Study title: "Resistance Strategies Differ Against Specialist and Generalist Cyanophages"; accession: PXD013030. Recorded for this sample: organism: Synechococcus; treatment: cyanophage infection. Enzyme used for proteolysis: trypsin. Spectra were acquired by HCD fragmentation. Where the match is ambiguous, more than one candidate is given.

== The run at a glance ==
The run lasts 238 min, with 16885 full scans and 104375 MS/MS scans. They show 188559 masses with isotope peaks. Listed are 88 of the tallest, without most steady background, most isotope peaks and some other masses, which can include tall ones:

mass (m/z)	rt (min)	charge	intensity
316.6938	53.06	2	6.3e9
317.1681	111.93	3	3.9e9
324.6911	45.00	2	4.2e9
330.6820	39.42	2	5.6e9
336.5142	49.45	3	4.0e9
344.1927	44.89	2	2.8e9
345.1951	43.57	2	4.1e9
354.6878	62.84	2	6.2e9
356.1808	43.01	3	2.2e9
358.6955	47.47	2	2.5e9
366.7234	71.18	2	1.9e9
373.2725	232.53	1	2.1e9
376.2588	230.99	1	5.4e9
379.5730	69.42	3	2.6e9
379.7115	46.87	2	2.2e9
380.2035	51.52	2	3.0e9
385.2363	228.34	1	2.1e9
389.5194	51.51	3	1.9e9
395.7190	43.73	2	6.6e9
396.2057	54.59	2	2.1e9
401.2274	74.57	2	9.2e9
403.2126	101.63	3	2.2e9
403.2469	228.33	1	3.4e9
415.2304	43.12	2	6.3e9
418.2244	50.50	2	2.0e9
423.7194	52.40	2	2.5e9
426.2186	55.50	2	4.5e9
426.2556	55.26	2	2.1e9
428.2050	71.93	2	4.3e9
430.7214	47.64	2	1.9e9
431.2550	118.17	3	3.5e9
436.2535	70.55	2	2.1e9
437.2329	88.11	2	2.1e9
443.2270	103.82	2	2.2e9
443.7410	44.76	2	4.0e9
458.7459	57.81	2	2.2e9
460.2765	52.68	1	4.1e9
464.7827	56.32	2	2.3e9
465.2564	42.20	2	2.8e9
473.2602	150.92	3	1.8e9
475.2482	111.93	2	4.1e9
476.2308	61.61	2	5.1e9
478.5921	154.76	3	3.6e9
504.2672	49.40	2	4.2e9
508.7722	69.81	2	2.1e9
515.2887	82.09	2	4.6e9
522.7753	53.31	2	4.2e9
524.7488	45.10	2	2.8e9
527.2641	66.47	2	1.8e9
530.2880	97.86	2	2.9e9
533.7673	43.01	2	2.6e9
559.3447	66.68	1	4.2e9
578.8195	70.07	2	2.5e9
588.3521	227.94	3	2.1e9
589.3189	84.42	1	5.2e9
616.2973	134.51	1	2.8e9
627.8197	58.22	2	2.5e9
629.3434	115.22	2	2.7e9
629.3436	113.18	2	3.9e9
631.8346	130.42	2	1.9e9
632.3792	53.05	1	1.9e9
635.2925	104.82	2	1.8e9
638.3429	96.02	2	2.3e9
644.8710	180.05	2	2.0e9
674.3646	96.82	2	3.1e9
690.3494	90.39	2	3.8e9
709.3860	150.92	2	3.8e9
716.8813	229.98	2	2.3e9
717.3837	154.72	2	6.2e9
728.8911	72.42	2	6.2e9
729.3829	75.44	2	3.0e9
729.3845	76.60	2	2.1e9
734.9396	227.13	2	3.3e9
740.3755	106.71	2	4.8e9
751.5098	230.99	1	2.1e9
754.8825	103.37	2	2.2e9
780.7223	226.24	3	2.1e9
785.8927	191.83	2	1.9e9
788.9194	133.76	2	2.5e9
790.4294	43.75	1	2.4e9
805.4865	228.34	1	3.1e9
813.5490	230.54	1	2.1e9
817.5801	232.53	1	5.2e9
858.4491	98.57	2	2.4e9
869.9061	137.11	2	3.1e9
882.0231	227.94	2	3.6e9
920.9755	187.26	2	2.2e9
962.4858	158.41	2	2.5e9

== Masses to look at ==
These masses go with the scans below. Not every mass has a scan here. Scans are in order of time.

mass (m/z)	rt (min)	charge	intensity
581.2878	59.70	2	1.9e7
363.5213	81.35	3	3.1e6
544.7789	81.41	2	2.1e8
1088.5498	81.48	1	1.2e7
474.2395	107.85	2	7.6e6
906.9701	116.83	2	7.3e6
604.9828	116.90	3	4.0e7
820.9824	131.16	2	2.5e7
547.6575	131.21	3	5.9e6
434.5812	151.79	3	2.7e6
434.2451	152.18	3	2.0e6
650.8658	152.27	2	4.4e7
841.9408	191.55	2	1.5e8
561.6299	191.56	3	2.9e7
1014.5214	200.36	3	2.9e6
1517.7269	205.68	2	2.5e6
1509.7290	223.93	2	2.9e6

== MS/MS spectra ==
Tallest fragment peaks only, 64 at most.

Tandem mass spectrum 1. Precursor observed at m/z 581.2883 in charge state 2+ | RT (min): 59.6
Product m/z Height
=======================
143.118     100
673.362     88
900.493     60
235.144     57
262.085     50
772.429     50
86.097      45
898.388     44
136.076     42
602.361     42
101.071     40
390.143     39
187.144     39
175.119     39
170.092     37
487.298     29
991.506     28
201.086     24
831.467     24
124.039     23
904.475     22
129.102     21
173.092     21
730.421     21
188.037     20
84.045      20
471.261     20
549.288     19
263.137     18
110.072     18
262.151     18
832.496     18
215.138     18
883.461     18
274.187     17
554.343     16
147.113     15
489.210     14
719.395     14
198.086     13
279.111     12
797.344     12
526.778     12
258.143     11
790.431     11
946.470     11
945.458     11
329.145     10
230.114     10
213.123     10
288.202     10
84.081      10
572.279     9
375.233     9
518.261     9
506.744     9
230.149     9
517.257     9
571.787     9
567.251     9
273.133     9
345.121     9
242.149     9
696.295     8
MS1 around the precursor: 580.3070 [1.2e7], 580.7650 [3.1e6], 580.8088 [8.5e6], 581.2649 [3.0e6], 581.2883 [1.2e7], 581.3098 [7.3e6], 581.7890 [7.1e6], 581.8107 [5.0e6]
Call: [Carbamidomethyl]-GM[Oxidation]QVADAQLR
Confidence in the match: probable, 90%
Runners-up: none close
Fragment ions:
m/z 84.045: imm. Q-17
m/z 86.097: imm. L/I
m/z 101.071: imm. Q
m/z 175.119: y1
m/z 198.086: b2-64
m/z 262.085: b2
m/z 288.202: y2
m/z 390.143: b3
m/z 487.298: y4
m/z 489.210: b4
m/z 549.288: precursor-64(2+)
m/z 572.279: precursor-18(2+)
m/z 673.362: y6
m/z 772.429: y7
m/z 883.461: y8-17
m/z 900.493: y8

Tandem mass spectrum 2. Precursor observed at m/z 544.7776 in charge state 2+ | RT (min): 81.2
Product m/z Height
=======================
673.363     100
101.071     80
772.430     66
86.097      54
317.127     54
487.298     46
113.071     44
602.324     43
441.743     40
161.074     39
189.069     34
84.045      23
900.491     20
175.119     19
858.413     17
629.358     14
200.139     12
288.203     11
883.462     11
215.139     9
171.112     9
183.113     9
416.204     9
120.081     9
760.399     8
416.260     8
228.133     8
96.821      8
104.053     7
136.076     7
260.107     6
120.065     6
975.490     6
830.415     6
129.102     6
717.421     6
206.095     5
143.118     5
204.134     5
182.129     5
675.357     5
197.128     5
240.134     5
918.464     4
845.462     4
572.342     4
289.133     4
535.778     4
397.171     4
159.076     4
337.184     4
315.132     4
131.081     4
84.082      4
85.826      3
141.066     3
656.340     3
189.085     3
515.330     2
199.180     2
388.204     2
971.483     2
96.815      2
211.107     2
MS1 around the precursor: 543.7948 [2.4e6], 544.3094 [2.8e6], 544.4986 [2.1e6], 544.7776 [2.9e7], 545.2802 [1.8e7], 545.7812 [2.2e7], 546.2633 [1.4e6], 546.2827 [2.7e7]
Compared with scan 1, this peptide measures about 73.02 Da lighter. Shared peaks include scan 1's y1, y2, y4, y6, y7 and y8. Moved by the same mass: scan 1's b2 to 189.069, b3 to 317.127.
Call: GMQVADAQLR
Confidence in the match: secure, 99%
Runners-up: none close
Fragment ions:
m/z 84.045: imm. Q-17
m/z 86.097: imm. L/I
m/z 101.071: imm. Q
m/z 104.053: imm. M
m/z 143.118: VA-28 internal
m/z 161.074: a2
m/z 171.112: VA internal
m/z 175.119: y1
m/z 189.069: b2
m/z 200.139: QV-28 internal
m/z 228.133: QV internal
m/z 260.107: MQ internal
m/z 288.203: y2
m/z 289.133: a3
m/z 315.132: DAQ internal
m/z 317.127: b3
m/z 337.184: y6(2+)
m/z 416.260: y3
m/z 441.743: y8-18(2+)
m/z 487.298: y4
m/z 535.778: precursor-18(2+)
m/z 602.324: y5
m/z 656.340: y6-17
m/z 673.363: y6
m/z 772.430: y7
m/z 883.462: y8-17
m/z 900.491: y8

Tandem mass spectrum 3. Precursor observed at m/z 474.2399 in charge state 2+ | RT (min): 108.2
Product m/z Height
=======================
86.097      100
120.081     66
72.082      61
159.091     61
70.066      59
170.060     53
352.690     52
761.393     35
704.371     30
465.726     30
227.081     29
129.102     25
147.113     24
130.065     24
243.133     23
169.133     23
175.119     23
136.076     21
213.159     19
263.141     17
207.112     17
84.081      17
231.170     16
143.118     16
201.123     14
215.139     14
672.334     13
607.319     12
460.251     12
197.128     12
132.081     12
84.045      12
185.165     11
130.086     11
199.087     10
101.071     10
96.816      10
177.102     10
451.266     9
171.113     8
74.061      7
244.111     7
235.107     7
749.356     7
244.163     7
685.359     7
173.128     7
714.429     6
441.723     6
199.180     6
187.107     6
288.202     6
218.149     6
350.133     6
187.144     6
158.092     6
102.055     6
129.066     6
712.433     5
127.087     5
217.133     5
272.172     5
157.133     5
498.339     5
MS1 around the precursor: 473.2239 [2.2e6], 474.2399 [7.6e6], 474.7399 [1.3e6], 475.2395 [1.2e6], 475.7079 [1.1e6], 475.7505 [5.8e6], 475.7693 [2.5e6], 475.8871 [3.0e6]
Call: WGPFNQAK
Confidence in the match: secure, 99%
Runners-up: none close
Fragment ions:
m/z 70.066: imm. P
m/z 84.045: imm. Q-17
m/z 84.081: imm. K-17
m/z 101.071: imm. Q
m/z 120.081: imm. F
m/z 129.102: y1-18
m/z 130.086: y1-17
m/z 147.113: y1
m/z 159.091: imm. W
m/z 201.123: y2-17
m/z 218.149: y2
m/z 244.111: b2
m/z 352.690: y6(2+)
m/z 460.251: y4
m/z 465.726: precursor-17(2+)
m/z 607.319: y5
m/z 704.371: y6
m/z 761.393: y7

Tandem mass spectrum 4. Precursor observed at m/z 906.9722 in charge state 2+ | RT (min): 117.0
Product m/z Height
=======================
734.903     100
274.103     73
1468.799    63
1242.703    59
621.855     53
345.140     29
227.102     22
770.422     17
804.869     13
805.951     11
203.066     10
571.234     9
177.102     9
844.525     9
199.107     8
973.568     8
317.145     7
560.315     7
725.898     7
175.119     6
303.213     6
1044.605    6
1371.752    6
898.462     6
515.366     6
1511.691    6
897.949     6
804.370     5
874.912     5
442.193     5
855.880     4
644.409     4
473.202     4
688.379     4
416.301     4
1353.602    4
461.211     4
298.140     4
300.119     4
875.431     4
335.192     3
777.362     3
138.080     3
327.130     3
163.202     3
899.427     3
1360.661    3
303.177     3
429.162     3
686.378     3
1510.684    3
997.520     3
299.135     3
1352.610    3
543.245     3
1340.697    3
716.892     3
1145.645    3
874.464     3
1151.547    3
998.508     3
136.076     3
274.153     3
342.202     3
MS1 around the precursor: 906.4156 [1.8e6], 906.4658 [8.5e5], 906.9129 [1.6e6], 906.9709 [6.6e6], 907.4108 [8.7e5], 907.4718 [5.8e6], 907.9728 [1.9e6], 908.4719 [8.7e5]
Call: SDAAPEPTAESLEVIRK
Confidence in the match: secure, 99%
Runners-up: none close
Fragment ions:
m/z 199.107: PT internal
m/z 203.066: b2
m/z 227.102: PE internal
m/z 274.103: b3
m/z 298.140: APE internal
m/z 303.213: y2
m/z 317.145: a4
m/z 327.130: b4-18
m/z 342.202: LEV internal
m/z 345.140: b4
m/z 416.301: y3
m/z 442.193: b5
m/z 515.366: y4
m/z 543.245: a6
m/z 571.234: b6
m/z 621.855: y11(2+)
m/z 644.409: y5
m/z 686.378: y12(2+)
m/z 725.898: y13-18(2+)
m/z 734.903: y13(2+)
m/z 770.422: y14(2+)
m/z 844.525: y7
m/z 898.462: precursor-17(2+)
m/z 973.568: y8
m/z 1044.605: y9
m/z 1145.645: y10
m/z 1242.703: y11
m/z 1371.752: y12
m/z 1468.799: y13

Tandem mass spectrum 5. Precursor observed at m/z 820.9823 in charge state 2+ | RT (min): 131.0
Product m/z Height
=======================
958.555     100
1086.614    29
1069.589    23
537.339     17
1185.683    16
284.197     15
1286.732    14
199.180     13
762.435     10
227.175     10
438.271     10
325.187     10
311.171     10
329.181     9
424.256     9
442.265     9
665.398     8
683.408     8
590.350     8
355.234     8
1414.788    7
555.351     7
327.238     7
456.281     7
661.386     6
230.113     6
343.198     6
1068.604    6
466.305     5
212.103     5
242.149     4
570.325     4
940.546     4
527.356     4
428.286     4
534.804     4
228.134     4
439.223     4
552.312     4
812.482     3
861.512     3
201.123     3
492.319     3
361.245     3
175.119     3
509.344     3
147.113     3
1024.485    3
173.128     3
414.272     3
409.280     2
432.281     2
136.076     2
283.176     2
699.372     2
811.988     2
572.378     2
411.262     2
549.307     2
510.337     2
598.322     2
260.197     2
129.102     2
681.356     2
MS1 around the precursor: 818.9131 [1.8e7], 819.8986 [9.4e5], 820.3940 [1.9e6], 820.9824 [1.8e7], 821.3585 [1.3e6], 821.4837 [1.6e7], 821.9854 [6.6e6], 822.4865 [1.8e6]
Call: LLGATVQPVTAGTATLK
Confidence in the match: secure, 99%
Runners-up: none close
Fragment ions:
m/z 129.102: y1-18
m/z 147.113: y1
m/z 173.128: TV-28 internal
m/z 199.180: a2
m/z 201.123: TV internal
m/z 212.103: GAT-18 internal
m/z 227.175: b2
m/z 228.134: VQ internal
m/z 230.113: GAT internal
m/z 242.149: LGA internal
m/z 260.197: y2
m/z 284.197: b3
m/z 311.171: TVQ-18 internal
m/z 325.187: VQP internal
m/z 327.238: a4
m/z 329.181: TVQ internal
m/z 343.198: LGAT internal
m/z 355.234: b4
m/z 361.245: y3
m/z 414.272: y4-18
m/z 424.256: VQPV internal
m/z 428.286: a5
m/z 432.281: y4
m/z 438.271: b5-18
m/z 456.281: b5
m/z 527.356: a6
m/z 534.804: y11-18(2+)
m/z 537.339: b6-18
m/z 555.351: b6
m/z 590.350: y6
m/z 661.386: y7
m/z 665.398: b7-18
m/z 683.408: b7
m/z 762.435: y8
m/z 940.546: y10-18
m/z 958.555: y10
m/z 1068.604: y11-18
m/z 1069.589: y11-17
m/z 1086.614: y11
m/z 1185.683: y12
m/z 1286.732: y13
m/z 1414.788: y15

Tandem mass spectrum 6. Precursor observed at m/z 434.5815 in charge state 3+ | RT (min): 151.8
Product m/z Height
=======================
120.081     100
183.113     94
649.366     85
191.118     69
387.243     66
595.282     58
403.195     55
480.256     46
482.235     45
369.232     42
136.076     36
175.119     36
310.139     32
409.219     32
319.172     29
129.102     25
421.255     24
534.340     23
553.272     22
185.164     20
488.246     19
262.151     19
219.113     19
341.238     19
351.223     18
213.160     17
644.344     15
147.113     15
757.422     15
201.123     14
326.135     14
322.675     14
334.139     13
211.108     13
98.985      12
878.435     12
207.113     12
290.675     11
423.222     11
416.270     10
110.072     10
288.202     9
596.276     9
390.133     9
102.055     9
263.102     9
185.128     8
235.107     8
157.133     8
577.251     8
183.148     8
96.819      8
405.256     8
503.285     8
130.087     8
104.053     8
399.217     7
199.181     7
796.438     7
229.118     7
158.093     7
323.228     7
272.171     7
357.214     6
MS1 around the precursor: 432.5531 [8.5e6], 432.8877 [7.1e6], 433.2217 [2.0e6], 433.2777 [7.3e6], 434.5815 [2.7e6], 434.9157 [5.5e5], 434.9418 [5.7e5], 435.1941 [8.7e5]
Call: LVIPPDLAYGSR selected as M+1
Confidence in the match: secure, 99%
Runners-up: none close
Fragment ions:
m/z 136.076: imm. Y
m/z 158.093: y1-17
m/z 175.119: y1
m/z 185.164: a2
m/z 213.160: b2
m/z 262.151: y2
m/z 319.172: y3
m/z 482.235: y4
m/z 488.246: y9(2+)
m/z 553.272: y5
m/z 878.435: y8

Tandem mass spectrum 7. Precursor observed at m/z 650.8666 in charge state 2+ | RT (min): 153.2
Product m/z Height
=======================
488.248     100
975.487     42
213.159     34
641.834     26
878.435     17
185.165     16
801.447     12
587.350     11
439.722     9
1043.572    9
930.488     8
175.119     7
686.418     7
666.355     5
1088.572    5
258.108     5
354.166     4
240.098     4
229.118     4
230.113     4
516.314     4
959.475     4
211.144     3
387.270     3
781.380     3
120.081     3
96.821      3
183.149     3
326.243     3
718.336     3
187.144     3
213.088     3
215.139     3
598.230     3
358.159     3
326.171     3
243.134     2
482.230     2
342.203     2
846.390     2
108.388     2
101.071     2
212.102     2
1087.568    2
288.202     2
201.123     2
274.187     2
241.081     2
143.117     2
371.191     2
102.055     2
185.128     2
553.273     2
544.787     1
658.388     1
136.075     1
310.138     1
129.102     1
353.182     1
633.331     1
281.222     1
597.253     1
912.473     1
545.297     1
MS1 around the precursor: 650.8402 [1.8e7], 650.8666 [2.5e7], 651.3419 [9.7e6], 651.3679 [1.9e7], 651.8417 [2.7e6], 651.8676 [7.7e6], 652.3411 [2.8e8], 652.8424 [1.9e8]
Call: LVIPPDLAYGSR
Confidence in the match: secure, 99%
Runners-up: none close
Fragment ions:
m/z 136.075: imm. Y
m/z 175.119: y1
m/z 183.149: IP-28 internal
m/z 185.128: LA internal
m/z 185.165: a2
m/z 201.123: DL-28 internal
m/z 211.144: IP internal
m/z 213.088: PD internal
m/z 213.159: b2
m/z 229.118: DL internal
m/z 310.138: PPD internal
m/z 326.171: PDL internal
m/z 326.243: b3
m/z 439.722: y8(2+)
m/z 488.248: y9(2+)
m/z 544.787: y10(2+)
m/z 553.273: y5
m/z 666.355: y6
m/z 781.380: y7
m/z 878.435: y8
m/z 975.487: y9
m/z 1088.572: y10
Likely also present: QELEDVAELVR [z=2] - b2 258.108, y2 274.187, b3 371.191, y3 387.270, y4 516.314, y5 587.350, y6 686.418, y7 801.447, y8 930.488, y9 1043.572

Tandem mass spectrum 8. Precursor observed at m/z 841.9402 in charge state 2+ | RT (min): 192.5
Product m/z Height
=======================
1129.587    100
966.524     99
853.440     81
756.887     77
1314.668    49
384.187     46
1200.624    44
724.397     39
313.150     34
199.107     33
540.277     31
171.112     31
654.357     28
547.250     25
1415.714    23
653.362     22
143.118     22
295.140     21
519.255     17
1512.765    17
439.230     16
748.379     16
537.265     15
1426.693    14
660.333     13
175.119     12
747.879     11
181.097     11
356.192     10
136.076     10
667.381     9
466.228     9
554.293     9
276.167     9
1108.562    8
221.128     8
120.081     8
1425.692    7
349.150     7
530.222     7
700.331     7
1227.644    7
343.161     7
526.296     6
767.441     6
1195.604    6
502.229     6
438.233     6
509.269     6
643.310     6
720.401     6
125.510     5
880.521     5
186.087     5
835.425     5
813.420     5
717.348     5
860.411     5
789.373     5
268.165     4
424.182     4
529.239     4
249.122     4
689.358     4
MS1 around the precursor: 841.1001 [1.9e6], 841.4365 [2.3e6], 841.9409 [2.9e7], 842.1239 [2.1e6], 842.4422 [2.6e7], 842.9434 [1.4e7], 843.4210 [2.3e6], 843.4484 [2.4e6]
Call: GLPTNAYIEALTYTR
Confidence in the match: secure, 99%
Runners-up: none close
Fragment ions:
m/z 136.076: imm. Y
m/z 143.118: a2
m/z 171.112: b2
m/z 175.119: y1
m/z 181.097: PT-18 internal
m/z 186.087: NA internal
m/z 199.107: PT internal
m/z 268.165: b3
m/z 276.167: y2
m/z 295.140: PTN-18 internal
m/z 313.150: PTN internal
m/z 349.150: NAY internal
m/z 384.187: PTNA internal
m/z 439.230: y3
m/z 466.228: b5-17
m/z 526.296: a6
m/z 537.265: b6-17
m/z 540.277: y4
m/z 547.250: PTNAY internal
m/z 554.293: b6
m/z 653.362: y5
m/z 660.333: PTNAYI internal
m/z 689.358: a7
m/z 700.331: b7-17
m/z 717.348: b7
m/z 724.397: y6
m/z 747.879: y13-18(2+)
m/z 748.379: y13-17(2+)
m/z 756.887: y13(2+)
m/z 835.425: y7-18
m/z 853.440: y7
m/z 966.524: y8
m/z 1129.587: y9
m/z 1200.624: y10
m/z 1314.668: y11
m/z 1415.714: y12
m/z 1512.765: y13

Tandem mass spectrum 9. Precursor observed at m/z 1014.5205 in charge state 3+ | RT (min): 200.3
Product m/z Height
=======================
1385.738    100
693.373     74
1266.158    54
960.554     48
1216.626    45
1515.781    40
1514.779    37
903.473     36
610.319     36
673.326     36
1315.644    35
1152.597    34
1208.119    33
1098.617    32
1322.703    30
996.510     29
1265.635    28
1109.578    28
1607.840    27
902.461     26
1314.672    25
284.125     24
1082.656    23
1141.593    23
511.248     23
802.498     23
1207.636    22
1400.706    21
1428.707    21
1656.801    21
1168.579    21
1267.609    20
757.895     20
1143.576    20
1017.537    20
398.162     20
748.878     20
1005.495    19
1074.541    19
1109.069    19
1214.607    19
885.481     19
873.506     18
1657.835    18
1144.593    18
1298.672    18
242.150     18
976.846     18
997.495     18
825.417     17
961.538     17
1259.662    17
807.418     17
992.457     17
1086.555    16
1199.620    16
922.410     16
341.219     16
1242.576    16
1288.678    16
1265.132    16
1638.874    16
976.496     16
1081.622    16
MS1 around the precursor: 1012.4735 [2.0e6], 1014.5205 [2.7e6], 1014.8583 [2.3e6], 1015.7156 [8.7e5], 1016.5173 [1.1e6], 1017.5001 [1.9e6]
Call: GGPGELVQSGQTGFLVEPDNVSALSDALKR
Confidence in the match: probable, 90%
Runners-up: none close
Fragment ions:
m/z 284.125: PGE internal
m/z 341.219: LVQ internal
m/z 398.162: b5
m/z 511.248: b6
m/z 610.319: b7
m/z 693.373: y13(2+)
m/z 748.878: y14-18(2+)
m/z 757.895: y14(2+)
m/z 807.418: y15(2+)
m/z 825.417: b9
m/z 873.506: y8
m/z 960.554: y9
m/z 1109.069: y21(2+)
m/z 1109.578: y21(2+)+i
m/z 1143.576: y22-18(2+)
m/z 1152.597: y22(2+)
m/z 1168.579: b13
m/z 1207.636: y23-18(2+)
m/z 1208.119: y23-17(2+)
m/z 1216.626: y23(2+)
m/z 1266.158: y24(2+)
m/z 1288.678: y12
m/z 1315.644: b14
m/z 1322.703: y25(2+)
m/z 1385.738: y13
m/z 1428.707: b15
m/z 1514.779: y14
m/z 1515.781: y14+i
m/z 1656.801: b17

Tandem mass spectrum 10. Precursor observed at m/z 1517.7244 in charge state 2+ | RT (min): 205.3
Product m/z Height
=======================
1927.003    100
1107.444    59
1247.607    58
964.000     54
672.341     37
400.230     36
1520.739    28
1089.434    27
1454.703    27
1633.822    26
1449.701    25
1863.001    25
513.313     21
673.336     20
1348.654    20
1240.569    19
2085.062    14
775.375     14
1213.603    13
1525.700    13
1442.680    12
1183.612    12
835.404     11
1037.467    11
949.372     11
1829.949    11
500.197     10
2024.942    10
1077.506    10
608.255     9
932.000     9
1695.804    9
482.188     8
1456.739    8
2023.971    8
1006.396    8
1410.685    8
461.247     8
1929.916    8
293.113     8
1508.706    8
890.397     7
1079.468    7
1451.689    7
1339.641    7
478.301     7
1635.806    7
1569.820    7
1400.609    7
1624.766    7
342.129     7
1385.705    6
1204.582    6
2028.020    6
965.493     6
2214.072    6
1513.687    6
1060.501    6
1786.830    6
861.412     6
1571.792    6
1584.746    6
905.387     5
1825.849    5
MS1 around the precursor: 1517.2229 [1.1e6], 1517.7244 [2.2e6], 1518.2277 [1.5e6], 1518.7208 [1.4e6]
Call: YELSDPDEGTPPVLATTPIFDM[Oxidation]DLPQR selected as M+1
Confidence in the match: secure, 99%
Runners-up: none close
Fragment ions:
m/z 293.113: b2
m/z 342.129: PDE internal
m/z 400.230: y3
m/z 478.301: PPVLA internal
m/z 500.197: PDEGT internal
m/z 513.313: y4
m/z 608.255: b5
m/z 775.375: y6
m/z 890.397: y7
m/z 932.000: y17-64(2+)
m/z 949.372: b8
m/z 964.000: y17(2+)
m/z 1006.396: b9
m/z 1037.467: y8
m/z 1089.434: b10-18
m/z 1107.444: b10
m/z 1183.612: y10-64
m/z 1204.582: y22-18(2+)
m/z 1213.603: y22(2+)
m/z 1247.607: y10
m/z 1348.654: y11
m/z 1385.705: y12-64
m/z 1400.609: b13
m/z 1449.701: y12
m/z 1456.739: y13-64
m/z 1508.706: precursor-17(2+)
m/z 1513.687: b14
m/z 1520.739: y13
m/z 1569.820: y14-64
m/z 1584.746: b15
m/z 1633.822: y14
m/z 1786.830: b17
m/z 1829.949: y16
m/z 1863.001: y17-64
m/z 1927.003: y17
m/z 2085.062: y19

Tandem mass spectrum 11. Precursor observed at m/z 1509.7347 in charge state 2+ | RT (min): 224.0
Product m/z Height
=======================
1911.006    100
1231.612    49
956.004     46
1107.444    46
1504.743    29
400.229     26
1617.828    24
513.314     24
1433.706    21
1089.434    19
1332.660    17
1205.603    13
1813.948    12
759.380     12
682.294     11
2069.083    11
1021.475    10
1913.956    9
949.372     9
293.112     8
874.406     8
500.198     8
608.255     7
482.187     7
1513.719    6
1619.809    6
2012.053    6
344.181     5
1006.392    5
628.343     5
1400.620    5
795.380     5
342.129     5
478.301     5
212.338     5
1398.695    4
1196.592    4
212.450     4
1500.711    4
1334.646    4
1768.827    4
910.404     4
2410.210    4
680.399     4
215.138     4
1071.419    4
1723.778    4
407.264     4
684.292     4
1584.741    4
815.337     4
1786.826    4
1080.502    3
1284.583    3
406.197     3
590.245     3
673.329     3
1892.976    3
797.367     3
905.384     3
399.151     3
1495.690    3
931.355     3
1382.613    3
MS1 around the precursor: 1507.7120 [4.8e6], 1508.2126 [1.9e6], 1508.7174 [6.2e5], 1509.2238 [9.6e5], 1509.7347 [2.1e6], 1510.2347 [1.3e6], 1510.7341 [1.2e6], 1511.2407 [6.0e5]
Call: YELSDPDEGTPPVLATTPIFDMDLPQR selected as M+1
Confidence in the match: secure, 99%
Runners-up: none close
Fragment ions:
m/z 293.112: b2
m/z 342.129: PDE internal
m/z 399.151: PDEG internal
m/z 400.229: y3
m/z 406.197: b3
m/z 407.264: PPVL internal
m/z 478.301: PPVLA internal
m/z 500.198: PDEGT internal
m/z 513.314: y4
m/z 590.245: b5-18
m/z 608.255: b5
m/z 628.343: y5
m/z 759.380: y6
m/z 874.406: y7
m/z 949.372: b8
m/z 956.004: y17(2+)
m/z 1006.392: b9
m/z 1021.475: y8
m/z 1089.434: b10-18
m/z 1107.444: b10
m/z 1196.592: y22-18(2+)
m/z 1205.603: y22(2+)
m/z 1231.612: y10
m/z 1332.660: y11
m/z 1382.613: b13-18
m/z 1400.620: b13
m/z 1433.706: y12
m/z 1495.690: b14-18
m/z 1500.711: precursor-17(2+)
m/z 1504.743: y13
m/z 1584.741: b15
m/z 1617.828: y14
m/z 1768.827: b17-18
m/z 1786.826: b17
m/z 1813.948: y16
m/z 1892.976: y17-18
m/z 1911.006: y17
m/z 2012.053: y18
m/z 2069.083: y19
m/z 2410.210: y22

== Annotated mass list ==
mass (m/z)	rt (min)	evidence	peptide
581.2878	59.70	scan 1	[Carbamidomethyl]-GM[Oxidation]QVADAQLR
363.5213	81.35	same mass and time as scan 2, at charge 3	GMQVADAQLR
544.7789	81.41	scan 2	GMQVADAQLR
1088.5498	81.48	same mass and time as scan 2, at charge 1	GMQVADAQLR
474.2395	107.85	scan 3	WGPFNQAK
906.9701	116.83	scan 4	SDAAPEPTAESLEVIRK
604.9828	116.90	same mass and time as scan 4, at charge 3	SDAAPEPTAESLEVIRK
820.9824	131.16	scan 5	LLGATVQPVTAGTATLK
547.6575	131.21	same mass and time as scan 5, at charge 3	LLGATVQPVTAGTATLK
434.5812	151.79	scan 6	LVIPPDLAYGSR selected as M+1
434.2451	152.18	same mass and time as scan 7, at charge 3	LVIPPDLAYGSR
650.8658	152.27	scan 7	LVIPPDLAYGSR
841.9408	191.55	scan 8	GLPTNAYIEALTYTR
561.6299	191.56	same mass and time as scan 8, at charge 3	GLPTNAYIEALTYTR
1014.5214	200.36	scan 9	GGPGELVQSGQTGFLVEPDNVSALSDALKR
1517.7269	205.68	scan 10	YELSDPDEGTPPVLATTPIFDM[Oxidation]DLPQR selected as M+1
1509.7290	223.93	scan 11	YELSDPDEGTPPVLATTPIFDMDLPQR selected as M+1